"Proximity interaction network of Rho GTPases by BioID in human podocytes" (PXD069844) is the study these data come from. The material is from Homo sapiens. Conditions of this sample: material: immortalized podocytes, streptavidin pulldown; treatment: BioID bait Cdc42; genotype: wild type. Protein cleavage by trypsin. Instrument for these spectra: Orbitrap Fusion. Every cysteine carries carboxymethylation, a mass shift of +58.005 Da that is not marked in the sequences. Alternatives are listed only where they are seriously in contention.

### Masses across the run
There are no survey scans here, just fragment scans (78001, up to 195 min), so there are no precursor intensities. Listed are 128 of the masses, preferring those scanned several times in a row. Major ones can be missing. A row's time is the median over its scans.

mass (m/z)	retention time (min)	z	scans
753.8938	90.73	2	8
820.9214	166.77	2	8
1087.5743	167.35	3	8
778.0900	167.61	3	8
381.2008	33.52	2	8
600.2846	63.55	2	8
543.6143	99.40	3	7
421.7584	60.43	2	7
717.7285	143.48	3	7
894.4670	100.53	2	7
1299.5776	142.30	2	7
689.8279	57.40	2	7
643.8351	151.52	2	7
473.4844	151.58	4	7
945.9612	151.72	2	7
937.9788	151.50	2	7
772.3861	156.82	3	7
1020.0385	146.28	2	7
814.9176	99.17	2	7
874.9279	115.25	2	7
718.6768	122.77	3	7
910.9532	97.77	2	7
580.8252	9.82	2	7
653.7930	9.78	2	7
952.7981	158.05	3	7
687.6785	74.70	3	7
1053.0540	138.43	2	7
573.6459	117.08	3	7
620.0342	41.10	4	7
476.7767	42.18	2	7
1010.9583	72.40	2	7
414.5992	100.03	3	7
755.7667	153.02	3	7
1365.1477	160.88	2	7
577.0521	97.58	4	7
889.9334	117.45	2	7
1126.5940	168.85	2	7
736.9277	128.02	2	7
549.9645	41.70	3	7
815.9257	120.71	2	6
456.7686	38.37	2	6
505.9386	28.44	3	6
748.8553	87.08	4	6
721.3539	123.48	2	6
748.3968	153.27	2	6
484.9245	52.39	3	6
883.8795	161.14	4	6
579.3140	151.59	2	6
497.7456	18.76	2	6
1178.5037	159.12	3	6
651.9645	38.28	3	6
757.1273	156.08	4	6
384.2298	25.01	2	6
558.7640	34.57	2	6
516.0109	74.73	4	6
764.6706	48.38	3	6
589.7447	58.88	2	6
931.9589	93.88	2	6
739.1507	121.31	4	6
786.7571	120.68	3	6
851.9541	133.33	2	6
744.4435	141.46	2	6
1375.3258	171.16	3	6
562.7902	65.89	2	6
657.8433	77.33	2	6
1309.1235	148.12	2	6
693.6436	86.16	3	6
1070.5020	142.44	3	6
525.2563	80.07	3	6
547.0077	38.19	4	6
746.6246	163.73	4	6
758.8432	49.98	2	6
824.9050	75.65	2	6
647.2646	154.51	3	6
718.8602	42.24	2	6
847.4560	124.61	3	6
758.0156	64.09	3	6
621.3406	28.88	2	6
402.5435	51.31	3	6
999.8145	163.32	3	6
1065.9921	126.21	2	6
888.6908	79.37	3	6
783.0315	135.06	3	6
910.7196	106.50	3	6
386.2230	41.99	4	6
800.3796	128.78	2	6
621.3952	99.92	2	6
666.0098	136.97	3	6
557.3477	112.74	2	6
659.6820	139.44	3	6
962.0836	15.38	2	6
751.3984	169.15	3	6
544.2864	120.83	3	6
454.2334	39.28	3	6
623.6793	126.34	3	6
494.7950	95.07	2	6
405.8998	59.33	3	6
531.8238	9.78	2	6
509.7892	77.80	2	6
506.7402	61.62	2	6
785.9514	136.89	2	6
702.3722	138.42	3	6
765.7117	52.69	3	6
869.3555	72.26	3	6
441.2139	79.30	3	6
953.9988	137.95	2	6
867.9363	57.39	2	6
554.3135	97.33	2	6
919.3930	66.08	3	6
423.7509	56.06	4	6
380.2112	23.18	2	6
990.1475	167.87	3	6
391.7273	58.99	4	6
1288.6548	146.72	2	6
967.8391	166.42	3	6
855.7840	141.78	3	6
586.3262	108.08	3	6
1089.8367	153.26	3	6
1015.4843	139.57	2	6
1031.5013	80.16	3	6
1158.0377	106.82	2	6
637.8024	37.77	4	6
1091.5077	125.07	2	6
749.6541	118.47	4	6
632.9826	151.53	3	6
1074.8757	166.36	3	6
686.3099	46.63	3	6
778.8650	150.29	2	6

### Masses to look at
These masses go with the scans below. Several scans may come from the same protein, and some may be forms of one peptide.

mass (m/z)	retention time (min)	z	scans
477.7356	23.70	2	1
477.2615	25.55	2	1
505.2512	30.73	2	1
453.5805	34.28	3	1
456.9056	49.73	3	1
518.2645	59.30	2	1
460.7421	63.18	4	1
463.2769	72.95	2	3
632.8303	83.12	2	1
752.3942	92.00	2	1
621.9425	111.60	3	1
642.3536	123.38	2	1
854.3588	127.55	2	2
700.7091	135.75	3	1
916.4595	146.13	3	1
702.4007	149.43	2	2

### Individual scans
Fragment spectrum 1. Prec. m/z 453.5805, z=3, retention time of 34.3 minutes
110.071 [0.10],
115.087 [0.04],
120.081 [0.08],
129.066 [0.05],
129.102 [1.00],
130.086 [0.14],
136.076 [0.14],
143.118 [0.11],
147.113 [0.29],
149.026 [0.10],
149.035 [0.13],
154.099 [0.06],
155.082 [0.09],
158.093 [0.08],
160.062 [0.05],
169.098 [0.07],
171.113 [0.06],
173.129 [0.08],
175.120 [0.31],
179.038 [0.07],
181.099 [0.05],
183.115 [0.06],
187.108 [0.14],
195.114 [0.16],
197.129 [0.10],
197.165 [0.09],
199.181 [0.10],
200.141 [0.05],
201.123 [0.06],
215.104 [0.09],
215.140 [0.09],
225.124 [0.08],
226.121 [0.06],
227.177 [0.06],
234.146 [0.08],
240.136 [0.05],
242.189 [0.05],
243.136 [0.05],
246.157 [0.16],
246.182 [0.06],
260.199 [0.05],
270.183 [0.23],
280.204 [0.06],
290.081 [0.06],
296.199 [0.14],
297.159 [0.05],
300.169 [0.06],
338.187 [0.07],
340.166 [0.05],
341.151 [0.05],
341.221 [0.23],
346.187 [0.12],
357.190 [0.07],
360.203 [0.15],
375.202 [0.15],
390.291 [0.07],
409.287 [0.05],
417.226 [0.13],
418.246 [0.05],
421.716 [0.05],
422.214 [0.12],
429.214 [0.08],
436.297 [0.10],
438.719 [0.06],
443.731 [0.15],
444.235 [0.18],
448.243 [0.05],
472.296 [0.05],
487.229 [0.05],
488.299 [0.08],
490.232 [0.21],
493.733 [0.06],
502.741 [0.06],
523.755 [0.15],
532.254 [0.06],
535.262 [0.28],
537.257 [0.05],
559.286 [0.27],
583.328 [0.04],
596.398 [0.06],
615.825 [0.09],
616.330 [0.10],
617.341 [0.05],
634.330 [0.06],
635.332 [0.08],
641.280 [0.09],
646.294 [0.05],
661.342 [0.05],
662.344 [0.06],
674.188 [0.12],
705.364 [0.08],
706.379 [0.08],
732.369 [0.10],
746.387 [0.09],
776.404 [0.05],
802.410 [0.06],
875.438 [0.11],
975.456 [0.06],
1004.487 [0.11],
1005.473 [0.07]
What each peak is: y1-17 = 158.093, y1 = 175.120, b4-17^2 = 234.146, b2 = 242.189, y2 = 246.157, y5-18^2 = 300.169, y3 = 360.203, y7-18^2 = 429.214, y4 = 488.299, y8-18^2 = 493.733, y8^2 = 502.741, y9^2 = 559.286, y10^2 = 615.825, y10^2 M+1 = 616.330, y5 = 617.341, y6 = 746.387, y7 = 875.438, y8 = 1004.487
Proposed peptide: KLLEEEEKNAR
Confidence: 99%
Protein: Cytospin-B (SPECC1, Q5M775)

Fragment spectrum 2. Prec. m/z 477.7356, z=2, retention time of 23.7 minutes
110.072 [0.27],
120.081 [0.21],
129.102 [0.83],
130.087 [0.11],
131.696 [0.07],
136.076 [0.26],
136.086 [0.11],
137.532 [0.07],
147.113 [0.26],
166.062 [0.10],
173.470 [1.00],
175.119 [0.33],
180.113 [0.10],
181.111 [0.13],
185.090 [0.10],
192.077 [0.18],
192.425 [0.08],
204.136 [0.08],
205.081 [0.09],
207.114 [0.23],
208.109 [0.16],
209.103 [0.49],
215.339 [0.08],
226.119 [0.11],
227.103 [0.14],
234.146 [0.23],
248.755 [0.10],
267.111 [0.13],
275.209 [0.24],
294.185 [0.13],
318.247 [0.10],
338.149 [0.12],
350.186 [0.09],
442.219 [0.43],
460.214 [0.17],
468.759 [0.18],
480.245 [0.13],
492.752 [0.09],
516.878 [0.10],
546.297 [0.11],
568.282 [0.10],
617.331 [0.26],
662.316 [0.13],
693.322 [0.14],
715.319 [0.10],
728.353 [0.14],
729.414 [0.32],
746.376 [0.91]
What each peak is: Imm-H = 110.072, y1 = 175.119, a2 = 181.111, b2 = 209.103, b3 = 338.149, y7^2 = 442.219, y4 = 546.297, y5 = 617.331, y6-18 = 728.353, y6 = 746.376
Proposed peptide: AHEAELER
Confidence: 99%
Protein: Rho GTPase-activating protein 10 (ARHGAP10, A1A4S6)

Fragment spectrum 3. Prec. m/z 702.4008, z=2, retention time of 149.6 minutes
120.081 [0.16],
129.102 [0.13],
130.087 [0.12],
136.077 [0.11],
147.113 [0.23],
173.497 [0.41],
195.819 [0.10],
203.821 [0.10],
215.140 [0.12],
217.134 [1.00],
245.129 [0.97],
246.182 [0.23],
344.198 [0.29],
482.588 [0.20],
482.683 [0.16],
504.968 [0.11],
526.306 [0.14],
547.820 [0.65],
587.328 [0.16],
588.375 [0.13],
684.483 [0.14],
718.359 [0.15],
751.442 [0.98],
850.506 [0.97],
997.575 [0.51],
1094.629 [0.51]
What each peak is: Imm-F = 120.081, y1-18 = 129.102, y1-17 = 130.087, Imm-Y = 136.077, y1 = 147.113, internal TI = 215.140, internal PF-28 = 217.134, internal PF = 245.129, y2 = 246.182, internal VPF = 344.198, y9^2 = 547.820, y5 = 588.375, y6 = 751.442, y7 = 850.506, y8 = 997.575, y9 = 1094.629
Proposed peptide: (-17.03)-QVVPFVYQTIVK
Confidence: 99%
Protein: 5'-3' exoribonuclease 1 (XRN1, Q8IZH2)

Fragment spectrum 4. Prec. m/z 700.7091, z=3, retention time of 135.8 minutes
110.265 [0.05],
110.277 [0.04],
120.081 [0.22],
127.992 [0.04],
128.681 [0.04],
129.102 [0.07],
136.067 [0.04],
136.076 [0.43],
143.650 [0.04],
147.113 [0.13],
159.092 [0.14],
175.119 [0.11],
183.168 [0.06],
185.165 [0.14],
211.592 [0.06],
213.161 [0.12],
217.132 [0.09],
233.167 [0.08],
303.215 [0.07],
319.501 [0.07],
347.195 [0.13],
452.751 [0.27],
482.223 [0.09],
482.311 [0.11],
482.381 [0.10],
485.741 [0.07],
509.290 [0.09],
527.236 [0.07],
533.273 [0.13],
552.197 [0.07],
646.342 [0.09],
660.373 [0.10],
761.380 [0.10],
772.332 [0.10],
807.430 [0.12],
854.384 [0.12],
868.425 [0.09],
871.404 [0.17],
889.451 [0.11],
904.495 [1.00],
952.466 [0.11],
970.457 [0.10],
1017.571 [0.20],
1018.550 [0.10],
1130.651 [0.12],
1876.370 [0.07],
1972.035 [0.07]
What each peak is: Imm-F = 120.081, Imm-W = 159.092, y1 = 175.119, internal VL-28 = 185.165, internal VL = 213.161, y2 = 303.215, y7^2 = 452.751, y8^2 = 509.290, y5 = 660.373, b6 = 772.332, y6 = 807.430, b7-17 = 854.384, b7 = 871.404, y7 = 904.495, b8-18 = 952.466, b8 = 970.457, y8 = 1017.571, y9 = 1130.651, y16 = 1972.035
Proposed peptide: QQEWEAVVLIPFIDEKR
Confidence: 99%
Protein: 5'-3' exoribonuclease 1 (XRN1, Q8IZH2)

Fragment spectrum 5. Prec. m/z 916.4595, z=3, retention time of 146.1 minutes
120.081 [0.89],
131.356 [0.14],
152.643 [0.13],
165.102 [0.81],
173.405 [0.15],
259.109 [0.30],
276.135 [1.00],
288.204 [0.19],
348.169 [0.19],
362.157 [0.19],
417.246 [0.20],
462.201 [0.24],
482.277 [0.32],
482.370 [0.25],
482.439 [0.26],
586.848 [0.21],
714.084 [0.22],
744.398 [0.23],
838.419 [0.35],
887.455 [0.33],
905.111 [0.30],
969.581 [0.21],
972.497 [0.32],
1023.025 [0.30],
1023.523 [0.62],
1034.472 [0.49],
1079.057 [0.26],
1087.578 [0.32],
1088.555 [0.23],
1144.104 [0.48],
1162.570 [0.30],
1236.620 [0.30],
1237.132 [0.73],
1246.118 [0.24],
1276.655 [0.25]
What each peak is: Imm-F = 120.081, b2-17 = 259.109, b2 = 276.135, y2 = 288.204, y3 = 417.246, b4 = 462.201, y6 = 744.398, y15^2 = 887.455, y17^2 = 972.497, y18^2 = 1023.025, y18^2 M+1 = 1023.523, y8 = 1034.472, y9 = 1162.570, y22^2 = 1236.620, y22^2 M+1 = 1237.132
Proposed peptide: FQADLQTAVVVANDIKCEAQQELR
Confidence: 90%
Protein: Cytospin-B (SPECC1, Q5M775)

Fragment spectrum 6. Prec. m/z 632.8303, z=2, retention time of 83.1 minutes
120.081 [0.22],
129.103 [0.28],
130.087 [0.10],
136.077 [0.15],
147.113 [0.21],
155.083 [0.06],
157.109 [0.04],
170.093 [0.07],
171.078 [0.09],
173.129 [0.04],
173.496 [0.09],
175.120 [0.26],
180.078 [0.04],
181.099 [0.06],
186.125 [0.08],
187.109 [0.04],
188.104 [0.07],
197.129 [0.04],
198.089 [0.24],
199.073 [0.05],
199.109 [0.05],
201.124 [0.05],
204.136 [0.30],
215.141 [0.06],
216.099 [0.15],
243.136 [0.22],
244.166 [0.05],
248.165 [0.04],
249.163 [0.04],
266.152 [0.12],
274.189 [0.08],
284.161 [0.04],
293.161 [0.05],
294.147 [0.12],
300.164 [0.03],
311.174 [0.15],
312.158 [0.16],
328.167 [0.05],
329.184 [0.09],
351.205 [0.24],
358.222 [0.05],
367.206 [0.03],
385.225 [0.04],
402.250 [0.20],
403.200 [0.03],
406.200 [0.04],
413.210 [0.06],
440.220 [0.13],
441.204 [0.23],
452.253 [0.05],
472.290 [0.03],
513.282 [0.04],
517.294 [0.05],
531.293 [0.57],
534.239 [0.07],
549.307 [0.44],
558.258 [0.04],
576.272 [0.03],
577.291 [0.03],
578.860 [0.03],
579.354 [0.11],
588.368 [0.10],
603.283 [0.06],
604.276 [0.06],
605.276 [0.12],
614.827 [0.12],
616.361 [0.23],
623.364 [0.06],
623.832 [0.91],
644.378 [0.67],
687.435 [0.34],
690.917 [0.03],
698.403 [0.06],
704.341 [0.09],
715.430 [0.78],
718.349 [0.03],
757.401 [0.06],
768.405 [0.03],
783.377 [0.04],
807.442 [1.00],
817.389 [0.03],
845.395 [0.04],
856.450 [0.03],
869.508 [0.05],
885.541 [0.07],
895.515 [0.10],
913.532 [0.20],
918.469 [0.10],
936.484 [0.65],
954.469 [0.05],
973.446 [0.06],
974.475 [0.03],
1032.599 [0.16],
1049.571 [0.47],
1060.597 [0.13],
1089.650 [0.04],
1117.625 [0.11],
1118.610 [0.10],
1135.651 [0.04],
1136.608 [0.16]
What each peak is: Imm-Y = 136.077, y1-18 = 157.109, internal SL-28 = 173.129, y1 = 175.120, a2 = 188.104, b2-18 = 198.089, b2-17 = 199.073, internal SL = 201.124, internal LE-28 = 215.141, b2 = 216.099, internal LE = 243.136, y2 = 274.189, b3-18 = 311.174, b3-17 = 312.158, b3 = 329.184, y3-17 = 385.225, y3 = 402.250, internal LEY = 406.200, b4-18 = 440.220, b4-17 = 441.204, y4-18 = 513.282, y4 = 531.293, b5-18 = 603.283, precursor-18^2 = 623.832, y5 = 644.378, y6 = 807.442, y7-18 = 918.469, y7 = 936.484, y8 = 1049.571, y9 = 1136.608
Proposed peptide: QSLEYLEQVR
Confidence: 99%
Protein: GTP-binding protein 4 (GTPBP4, Q9BZE4)
Another precursor seems to contribute: RFVNVVPTFGK, 2+, precursor 632.36. Ions: y1 = 147.113, y2 = 204.136, y3 = 351.205, y4 = 452.253, b4 = 517.294, y5 = 549.307, b5 = 616.361, b6 = 715.430, b8 = 913.532, b9 = 1060.597, b10 = 1117.625

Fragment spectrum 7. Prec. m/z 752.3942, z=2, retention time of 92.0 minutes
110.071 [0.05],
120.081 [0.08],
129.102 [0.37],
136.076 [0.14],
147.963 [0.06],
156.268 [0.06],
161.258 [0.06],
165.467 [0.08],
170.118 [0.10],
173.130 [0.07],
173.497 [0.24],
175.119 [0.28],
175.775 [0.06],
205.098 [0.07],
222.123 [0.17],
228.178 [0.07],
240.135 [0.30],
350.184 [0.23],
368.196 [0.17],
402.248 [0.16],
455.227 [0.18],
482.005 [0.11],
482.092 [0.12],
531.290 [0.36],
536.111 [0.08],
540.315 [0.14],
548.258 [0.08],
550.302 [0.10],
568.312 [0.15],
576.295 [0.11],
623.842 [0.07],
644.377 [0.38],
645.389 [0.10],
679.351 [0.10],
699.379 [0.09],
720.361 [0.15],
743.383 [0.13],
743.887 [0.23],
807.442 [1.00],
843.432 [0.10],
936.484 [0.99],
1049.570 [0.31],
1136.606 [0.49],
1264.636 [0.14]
Compared with scan 6, this peptide measures about 239.13 Da heavier. Recurring here: scan 6's y1, y3, y4, y5, y6, y7, y8 and y9. Moved by the same mass: scan 6's b2 to 455.227 (b4 here), b3 to 568.312 (b5 here).
What each peak is: Imm-Y = 136.076, y1 = 175.119, b2-18 = 222.123, b2 = 240.135, b3-18 = 350.184, b3 = 368.196, y3 = 402.248, b4 = 455.227, y4 = 531.290, a5 = 540.315, b5-18 = 550.302, b5 = 568.312, y5 = 644.377, b6-18 = 679.351, precursor-17^2 = 743.887, y6 = 807.442, y7 = 936.484, y8 = 1049.570, y9 = 1136.606
Proposed peptide: (-17.03)-QKQSLEYLEQVR
Confidence: 99%
Protein: GTP-binding protein 4 (GTPBP4, Q9BZE4)

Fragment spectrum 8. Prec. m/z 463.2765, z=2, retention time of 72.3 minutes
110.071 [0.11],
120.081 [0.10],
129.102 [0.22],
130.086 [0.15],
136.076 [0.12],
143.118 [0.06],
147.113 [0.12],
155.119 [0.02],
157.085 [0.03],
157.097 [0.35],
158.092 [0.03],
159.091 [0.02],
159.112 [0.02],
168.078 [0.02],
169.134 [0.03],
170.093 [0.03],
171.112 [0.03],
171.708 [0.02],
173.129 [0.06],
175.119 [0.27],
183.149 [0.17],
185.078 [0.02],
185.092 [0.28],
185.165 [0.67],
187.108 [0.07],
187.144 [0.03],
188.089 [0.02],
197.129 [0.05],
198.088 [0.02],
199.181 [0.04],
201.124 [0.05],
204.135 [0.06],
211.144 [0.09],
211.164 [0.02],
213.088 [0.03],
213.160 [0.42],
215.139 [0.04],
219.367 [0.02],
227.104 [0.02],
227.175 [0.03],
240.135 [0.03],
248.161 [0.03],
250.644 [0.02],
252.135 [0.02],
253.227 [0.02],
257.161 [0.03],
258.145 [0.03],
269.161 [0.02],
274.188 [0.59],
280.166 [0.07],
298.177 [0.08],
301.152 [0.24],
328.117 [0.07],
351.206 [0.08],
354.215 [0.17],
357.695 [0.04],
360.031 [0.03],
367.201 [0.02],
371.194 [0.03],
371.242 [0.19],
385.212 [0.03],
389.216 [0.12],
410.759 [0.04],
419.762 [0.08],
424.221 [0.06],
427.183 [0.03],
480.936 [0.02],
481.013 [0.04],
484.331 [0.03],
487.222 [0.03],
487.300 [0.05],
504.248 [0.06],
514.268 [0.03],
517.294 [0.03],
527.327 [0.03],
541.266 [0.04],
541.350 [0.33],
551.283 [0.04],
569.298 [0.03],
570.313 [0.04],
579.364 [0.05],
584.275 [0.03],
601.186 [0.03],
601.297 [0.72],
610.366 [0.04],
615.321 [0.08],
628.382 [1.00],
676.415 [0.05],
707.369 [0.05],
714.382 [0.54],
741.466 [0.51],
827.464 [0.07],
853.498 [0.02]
What each peak is: internal GI-28 = 143.118, a2 = 157.097, y1-17 = 158.092, internal PV-28 = 169.134, internal GI = 171.112, internal LS-28 = 173.129, y1 = 175.119, internal PL-28 = 183.149, b2 = 185.092, internal PV = 197.129, internal LS = 201.124, internal PL = 211.144, internal LSG-18 = 240.135, y2-17 = 257.161, internal LSG = 258.145, y2 = 274.188, b3-18 = 280.166, b3 = 298.177, y3-17 = 354.215, b4-18 = 367.201, y3 = 371.242, b4 = 385.212, y8-18^2 = 410.759, y8^2 = 419.762, b5-18 = 424.221, y4 = 484.331, y5 = 541.350, y6-18 = 610.366, y6 = 628.382, y7 = 741.466
Proposed peptide: SPLSGIPVR
Confidence: 99%
Protein: Cytospin-B (SPECC1, Q5M775)
Another precursor seems to contribute: VILPDDVR, 2+, precursor 463.77. Ions: b2 = 213.160, y3 = 389.216, y4 = 504.248, y5 = 601.297, y6 = 714.382, y7 = 827.464

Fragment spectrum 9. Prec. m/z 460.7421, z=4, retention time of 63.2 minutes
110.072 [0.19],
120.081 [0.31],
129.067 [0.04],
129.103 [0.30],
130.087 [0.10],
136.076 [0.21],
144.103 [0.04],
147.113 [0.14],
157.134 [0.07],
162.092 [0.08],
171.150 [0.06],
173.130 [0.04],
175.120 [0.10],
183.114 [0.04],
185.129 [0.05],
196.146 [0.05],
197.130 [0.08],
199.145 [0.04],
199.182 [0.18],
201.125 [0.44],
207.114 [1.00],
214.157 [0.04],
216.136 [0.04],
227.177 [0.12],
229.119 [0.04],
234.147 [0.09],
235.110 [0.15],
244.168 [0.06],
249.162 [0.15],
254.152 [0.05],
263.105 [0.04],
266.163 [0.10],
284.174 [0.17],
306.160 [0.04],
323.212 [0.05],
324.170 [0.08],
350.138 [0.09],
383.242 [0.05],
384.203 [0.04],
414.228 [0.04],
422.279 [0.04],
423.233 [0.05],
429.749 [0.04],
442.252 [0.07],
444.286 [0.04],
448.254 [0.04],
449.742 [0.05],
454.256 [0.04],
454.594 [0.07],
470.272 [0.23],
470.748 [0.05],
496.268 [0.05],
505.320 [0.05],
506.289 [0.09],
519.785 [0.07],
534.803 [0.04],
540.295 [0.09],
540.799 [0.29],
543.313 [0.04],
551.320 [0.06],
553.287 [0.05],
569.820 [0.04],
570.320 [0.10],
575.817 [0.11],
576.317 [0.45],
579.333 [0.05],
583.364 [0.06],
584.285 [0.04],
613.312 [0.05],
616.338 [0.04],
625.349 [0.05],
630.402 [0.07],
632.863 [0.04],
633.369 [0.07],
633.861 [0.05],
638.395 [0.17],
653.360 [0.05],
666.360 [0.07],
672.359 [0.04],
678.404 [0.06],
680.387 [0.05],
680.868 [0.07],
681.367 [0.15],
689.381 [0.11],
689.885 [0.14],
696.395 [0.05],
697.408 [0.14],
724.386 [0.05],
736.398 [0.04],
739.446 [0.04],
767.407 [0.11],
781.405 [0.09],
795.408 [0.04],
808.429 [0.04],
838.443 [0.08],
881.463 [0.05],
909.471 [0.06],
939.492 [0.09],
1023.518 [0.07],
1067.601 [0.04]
What each peak is: Imm-H = 110.072, Imm-F = 120.081, y1-18 = 129.103, y1-17 = 130.087, y1 = 147.113, a2 = 207.114, b2 = 235.110, y2-18 = 266.163, y2 = 284.174, internal SVH-18 = 306.160, internal SVH = 324.170, b3 = 350.138, y3 = 383.242, y4 = 470.272, b10-18^2 = 470.748, y5 = 583.364, y6-17 = 680.387, y14-17^2 = 680.868, y14^2 = 689.381, y14^2 M+1 = 689.885, y6 = 697.408, y7-17 = 808.429
Proposed peptide: SFDLGRPGGAGQNISVHK
Confidence: 99%
Protein: Cytospin-B (SPECC1, Q5M775)

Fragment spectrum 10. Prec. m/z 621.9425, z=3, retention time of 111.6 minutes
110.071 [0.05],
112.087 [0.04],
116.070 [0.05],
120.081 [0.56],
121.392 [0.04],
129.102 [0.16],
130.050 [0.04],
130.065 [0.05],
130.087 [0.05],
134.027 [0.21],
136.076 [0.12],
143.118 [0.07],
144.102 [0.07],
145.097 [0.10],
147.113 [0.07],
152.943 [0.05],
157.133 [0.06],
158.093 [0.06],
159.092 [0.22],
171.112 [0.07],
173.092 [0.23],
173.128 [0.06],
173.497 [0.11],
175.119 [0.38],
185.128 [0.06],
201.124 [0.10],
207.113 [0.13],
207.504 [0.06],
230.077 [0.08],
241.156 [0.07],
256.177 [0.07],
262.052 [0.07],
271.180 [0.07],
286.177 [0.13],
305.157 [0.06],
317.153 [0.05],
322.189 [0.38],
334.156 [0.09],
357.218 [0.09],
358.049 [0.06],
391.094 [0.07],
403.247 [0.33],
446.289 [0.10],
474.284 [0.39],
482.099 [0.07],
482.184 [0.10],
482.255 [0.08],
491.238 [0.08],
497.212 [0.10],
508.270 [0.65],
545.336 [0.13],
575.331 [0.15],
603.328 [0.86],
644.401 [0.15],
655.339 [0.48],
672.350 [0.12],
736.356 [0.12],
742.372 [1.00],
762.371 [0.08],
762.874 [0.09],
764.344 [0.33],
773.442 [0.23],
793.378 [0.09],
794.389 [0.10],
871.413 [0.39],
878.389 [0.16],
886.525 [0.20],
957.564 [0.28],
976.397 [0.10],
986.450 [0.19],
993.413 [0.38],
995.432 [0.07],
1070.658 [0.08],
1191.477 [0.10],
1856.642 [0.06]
What each peak is: Imm-R-17 = 112.087, b2-17^2 = 120.081, y1-17 = 158.093, Imm-W = 159.092, y1 = 175.119, internal ND = 230.077, b2 = 256.177, y2 = 322.189, internal FW = 334.156, internal CND = 391.094, b3 = 403.247, a4 = 446.289, b4 = 474.284, y3-17 = 491.238, b8^2 = 497.212, y3 = 508.270, a5 = 575.331, b5 = 603.328, y4 = 655.339, y5 = 742.372, b6 = 764.344, y6 = 871.413, b7 = 878.389, b8-17 = 976.397, y7 = 986.450, b8 = 993.413, b10-18 = 1191.477
Proposed peptide: RVFAECNDESFWFR
Confidence: 99%
Protein: OCIA domain-containing protein 1 (OCIAD1, Q9NX40)

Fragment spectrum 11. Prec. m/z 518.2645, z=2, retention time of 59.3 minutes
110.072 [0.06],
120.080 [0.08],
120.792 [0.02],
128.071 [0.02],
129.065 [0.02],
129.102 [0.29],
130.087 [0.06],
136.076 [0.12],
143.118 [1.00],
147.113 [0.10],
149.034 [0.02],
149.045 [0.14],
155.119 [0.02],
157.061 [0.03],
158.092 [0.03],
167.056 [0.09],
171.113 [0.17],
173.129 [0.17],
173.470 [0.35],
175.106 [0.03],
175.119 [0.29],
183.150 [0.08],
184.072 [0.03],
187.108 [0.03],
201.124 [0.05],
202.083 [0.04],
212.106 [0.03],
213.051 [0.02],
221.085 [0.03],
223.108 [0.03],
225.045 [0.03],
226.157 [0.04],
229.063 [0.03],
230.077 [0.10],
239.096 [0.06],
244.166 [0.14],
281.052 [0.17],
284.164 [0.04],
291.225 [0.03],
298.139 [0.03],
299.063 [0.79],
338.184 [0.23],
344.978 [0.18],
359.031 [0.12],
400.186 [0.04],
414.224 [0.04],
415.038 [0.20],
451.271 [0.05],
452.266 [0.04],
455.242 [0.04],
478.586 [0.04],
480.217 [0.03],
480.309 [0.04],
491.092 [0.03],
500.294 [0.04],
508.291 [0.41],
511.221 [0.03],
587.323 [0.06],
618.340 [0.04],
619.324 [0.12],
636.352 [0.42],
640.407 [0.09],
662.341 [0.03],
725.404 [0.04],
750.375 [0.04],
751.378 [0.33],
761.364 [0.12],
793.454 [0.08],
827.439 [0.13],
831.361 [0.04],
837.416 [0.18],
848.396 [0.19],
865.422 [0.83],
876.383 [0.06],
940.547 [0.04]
What each peak is: Imm-Y = 136.076, a2 = 143.118, y1-17 = 158.092, b2 = 171.113, y1 = 175.119, internal ND-28 = 202.083, internal ND = 230.077, y2 = 338.184, b4 = 400.186, y3 = 451.271, y4 = 508.291, b5-17 = 511.221, y5-17 = 619.324, y5 = 636.352, y6 = 751.378, y7-17 = 848.396, y7 = 865.422
Proposed peptide: GINDQGLYR
Confidence: 99%
Protein: Rho GTPase-activating protein 10 (ARHGAP10, A1A4S6)

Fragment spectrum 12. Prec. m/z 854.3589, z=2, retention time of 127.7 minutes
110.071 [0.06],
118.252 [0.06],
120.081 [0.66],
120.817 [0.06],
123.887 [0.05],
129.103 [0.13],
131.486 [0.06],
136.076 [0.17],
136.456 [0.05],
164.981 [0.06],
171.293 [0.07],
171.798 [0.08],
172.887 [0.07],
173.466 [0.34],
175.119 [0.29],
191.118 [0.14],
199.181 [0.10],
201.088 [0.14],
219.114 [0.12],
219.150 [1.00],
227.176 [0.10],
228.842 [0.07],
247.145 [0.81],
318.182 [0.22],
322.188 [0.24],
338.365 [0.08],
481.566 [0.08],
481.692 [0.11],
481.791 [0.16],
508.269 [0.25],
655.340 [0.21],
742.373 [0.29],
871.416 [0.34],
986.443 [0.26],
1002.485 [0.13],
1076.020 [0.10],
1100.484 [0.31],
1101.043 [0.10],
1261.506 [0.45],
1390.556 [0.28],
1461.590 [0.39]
Against scan 10, the neutral mass is about 156.10 Da lighter. The peaks in common include that scan's y1, y2, y3, y4, y5, y6 and y7. Moved by the same mass: that scan's b3 to 247.145 (b2 here), b4 to 318.182 (b3 here).
What each peak is: Imm-F = 120.081, y1 = 175.119, internal FA-28 = 191.118, internal AE = 201.088, internal FA = 219.114, a2 = 219.150, b2 = 247.145, b3 = 318.182, y2 = 322.188, y3 = 508.269, y4 = 655.340, y5 = 742.373, y6 = 871.416, y7 = 986.443, y8 = 1100.484, y9 = 1261.506, y10 = 1390.556, y11 = 1461.590
Proposed peptide: VFAECNDESFWFR
Confidence: 99%
Protein: OCIA domain-containing protein 1 (OCIAD1, Q9NX40)

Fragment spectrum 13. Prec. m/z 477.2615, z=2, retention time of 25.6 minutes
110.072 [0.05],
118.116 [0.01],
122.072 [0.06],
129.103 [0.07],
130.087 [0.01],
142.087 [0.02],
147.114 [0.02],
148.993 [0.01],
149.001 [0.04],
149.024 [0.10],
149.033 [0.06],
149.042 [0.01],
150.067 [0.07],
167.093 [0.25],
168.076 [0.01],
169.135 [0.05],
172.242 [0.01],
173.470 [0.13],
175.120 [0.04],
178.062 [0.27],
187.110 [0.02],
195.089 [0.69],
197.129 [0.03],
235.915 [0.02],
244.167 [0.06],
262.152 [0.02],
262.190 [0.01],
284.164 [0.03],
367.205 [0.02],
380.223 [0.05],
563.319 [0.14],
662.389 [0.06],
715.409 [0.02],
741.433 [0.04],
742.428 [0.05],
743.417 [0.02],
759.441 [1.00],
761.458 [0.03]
What each peak is: Imm-H = 110.072, a2 = 167.093, internal PV-28 = 169.135, y1 = 175.120, internal VS = 187.110, b2 = 195.089, internal PV = 197.129, y2 = 262.152, internal PVS = 284.164, y7^2 = 380.223, y5 = 563.319, y6 = 662.389, y7-18 = 741.433, y7 = 759.441
Proposed peptide: GHPVSTLSR
Confidence: 99%
Protein: 5'-3' exoribonuclease 1 (XRN1, Q8IZH2)

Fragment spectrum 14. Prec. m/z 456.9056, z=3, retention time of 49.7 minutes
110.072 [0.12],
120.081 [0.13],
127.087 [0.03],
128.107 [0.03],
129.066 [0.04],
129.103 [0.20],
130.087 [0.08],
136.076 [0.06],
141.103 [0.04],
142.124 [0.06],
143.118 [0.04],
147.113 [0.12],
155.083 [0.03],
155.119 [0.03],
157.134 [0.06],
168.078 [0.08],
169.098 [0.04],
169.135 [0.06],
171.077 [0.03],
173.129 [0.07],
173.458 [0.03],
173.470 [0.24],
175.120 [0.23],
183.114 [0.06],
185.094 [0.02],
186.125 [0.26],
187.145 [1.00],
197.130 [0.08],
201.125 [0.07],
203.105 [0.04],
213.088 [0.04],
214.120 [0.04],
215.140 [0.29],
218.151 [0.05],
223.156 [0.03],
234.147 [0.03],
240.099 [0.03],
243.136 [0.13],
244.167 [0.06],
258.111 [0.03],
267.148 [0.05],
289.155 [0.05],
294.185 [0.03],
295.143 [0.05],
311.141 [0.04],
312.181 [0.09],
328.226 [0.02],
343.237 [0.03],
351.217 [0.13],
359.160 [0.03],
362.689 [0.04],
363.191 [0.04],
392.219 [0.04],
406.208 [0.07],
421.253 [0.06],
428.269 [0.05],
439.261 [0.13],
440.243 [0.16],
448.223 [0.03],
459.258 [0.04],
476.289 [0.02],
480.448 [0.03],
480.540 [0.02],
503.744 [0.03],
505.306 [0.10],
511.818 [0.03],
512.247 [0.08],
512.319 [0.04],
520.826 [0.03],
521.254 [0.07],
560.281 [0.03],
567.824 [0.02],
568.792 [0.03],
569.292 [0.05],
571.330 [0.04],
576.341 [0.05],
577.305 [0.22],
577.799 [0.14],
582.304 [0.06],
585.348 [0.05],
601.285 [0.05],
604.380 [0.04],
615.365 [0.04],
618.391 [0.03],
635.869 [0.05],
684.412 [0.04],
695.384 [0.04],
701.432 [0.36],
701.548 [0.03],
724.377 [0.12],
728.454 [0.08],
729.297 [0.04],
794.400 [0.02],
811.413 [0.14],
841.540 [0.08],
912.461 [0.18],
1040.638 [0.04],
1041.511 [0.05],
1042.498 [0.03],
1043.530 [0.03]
What each peak is: Imm-H = 110.072, Imm-F = 120.081, y1 = 175.120, a2 = 187.145, b2-18 = 197.130, b2 = 215.140, internal LE = 243.136, y4^2 = 289.155, y2 = 312.181, b3 = 328.226, y5^2 = 362.689, y6^2 = 406.208, b4-18 = 439.261, y3 = 440.243, y7-17^2 = 448.223, y8-18^2 = 512.247, y8^2 = 521.254, y4-17 = 560.281, y9-18^2 = 568.792, y9-17^2 = 569.292, y4 = 577.305, y9^2 = 577.799, y5 = 724.377, y6 = 811.413, y7 = 912.461, y8 = 1041.511
Proposed peptide: TILETSFHQHR
Confidence: 99%
Protein: Cytospin-B (SPECC1, Q5M775)

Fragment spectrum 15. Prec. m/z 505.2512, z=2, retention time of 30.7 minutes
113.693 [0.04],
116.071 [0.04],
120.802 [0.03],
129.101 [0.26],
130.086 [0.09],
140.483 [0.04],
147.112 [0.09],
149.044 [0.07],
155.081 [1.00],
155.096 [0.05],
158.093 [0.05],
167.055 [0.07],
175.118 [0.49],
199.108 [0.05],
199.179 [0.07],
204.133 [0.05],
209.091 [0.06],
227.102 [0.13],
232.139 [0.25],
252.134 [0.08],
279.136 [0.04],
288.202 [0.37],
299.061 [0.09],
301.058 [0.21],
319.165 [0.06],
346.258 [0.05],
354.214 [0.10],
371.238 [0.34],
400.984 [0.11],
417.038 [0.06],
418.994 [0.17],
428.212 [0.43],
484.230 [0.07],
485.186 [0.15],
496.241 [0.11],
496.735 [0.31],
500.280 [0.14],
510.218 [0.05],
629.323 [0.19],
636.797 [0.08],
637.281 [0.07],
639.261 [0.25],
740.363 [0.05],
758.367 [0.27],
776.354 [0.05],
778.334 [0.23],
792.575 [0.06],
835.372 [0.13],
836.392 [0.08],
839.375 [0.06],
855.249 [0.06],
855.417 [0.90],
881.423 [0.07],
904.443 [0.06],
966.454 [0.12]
What each peak is: y1-17 = 158.093, y1 = 175.118, a2 = 199.108, b2-18 = 209.091, b2 = 227.102, internal PPG = 252.134, y3-17 = 354.214, y3 = 371.238, precursor-18^2 = 496.241, precursor-17^2 = 496.735, y4 = 500.280, b5 = 510.218, y5 = 629.323, b6 = 639.261, b8 = 835.372
Proposed peptide: EPPGEEPVR
Confidence: 99%
Protein: Spindlin interactor and repressor of chromatin-binding protein (SPINDOC, Q9BUA3)

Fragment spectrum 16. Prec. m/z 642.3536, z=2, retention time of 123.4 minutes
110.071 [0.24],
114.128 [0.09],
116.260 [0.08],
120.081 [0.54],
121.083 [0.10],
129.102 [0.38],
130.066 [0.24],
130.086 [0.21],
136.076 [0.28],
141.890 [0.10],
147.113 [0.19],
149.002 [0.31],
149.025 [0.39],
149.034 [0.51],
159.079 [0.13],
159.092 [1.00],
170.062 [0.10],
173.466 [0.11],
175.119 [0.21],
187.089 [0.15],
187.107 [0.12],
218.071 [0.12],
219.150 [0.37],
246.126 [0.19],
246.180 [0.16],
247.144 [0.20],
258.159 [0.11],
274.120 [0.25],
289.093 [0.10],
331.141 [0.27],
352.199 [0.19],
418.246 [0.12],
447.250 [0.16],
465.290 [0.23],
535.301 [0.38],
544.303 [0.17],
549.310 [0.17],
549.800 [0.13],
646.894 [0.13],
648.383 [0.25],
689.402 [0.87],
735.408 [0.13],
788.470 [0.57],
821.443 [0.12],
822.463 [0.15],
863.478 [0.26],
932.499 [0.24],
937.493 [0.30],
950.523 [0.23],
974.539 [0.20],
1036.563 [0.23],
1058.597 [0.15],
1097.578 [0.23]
What each peak is: Imm-F = 120.081, Imm-F M+1 = 121.083, y1-18 = 129.102, y1-17 = 130.086, y1 = 147.113, b2-18 = 258.159, y7 = 822.463, y8 = 937.493, b9 = 1036.563
Proposed peptide: KFADVFAEKTK
Confidence: 65%
Protein: Alpha-methylacyl-CoA racemase (AMACR, Q9UHK6), if the peptide is right

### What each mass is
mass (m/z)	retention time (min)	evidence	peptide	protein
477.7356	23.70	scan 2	AHEAELER	ARHGAP10
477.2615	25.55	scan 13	GHPVSTLSR	XRN1
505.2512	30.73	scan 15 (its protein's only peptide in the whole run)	EPPGEEPVR	SPINDOC (rests on one peptide)
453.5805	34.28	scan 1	KLLEEEEKNAR	SPECC1
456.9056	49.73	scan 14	TILETSFHQHR	SPECC1
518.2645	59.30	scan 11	GINDQGLYR	ARHGAP10
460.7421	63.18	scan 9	SFDLGRPGGAGQNISVHK	SPECC1
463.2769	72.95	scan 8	SPLSGIPVR	SPECC1
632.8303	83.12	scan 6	QSLEYLEQVR	GTPBP4
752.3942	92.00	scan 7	(-17.03)-QKQSLEYLEQVR	GTPBP4
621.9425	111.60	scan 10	RVFAECNDESFWFR	OCIAD1
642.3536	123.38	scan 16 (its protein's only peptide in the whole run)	KFADVFAEKTK (uncertain)	AMACR, if the peptide is right (rests on one peptide)
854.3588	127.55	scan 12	VFAECNDESFWFR	OCIAD1
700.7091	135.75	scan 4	QQEWEAVVLIPFIDEKR	XRN1
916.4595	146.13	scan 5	FQADLQTAVVVANDIKCEAQQELR	SPECC1
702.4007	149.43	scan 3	(-17.03)-QVVPFVYQTIVK	XRN1

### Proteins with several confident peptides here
- Scans 1, 5, 8, 9 and 14: 5 peptides of Cytospin-B (SPECC1, Q5M775). These scans cover residues 420-430, 724-747, 752-762, 826-843 and 847-855 of its 1068 residues.
- Scans 2 and 11: 2 peptides of Rho GTPase-activating protein 10 (ARHGAP10, A1A4S6). These scans cover residues 24-31 and 410-418 of its 786 residues.
- Scans 3, 4 and 13: 3 peptides of 5'-3' exoribonuclease 1 (XRN1, Q8IZH2). These scans cover residues 557-573, 823-834 and 1036-1044 of its 1706 residues.
- Scans 6 and 7: 2 peptides of GTP-binding protein 4 (GTPBP4, Q9BZE4). These scans cover residues 144-155 of its 634 residues.
- Scans 10 and 12: 2 peptides of OCIA domain-containing protein 1 (OCIAD1, Q9NX40). These scans cover residues 33-46 of its 245 residues.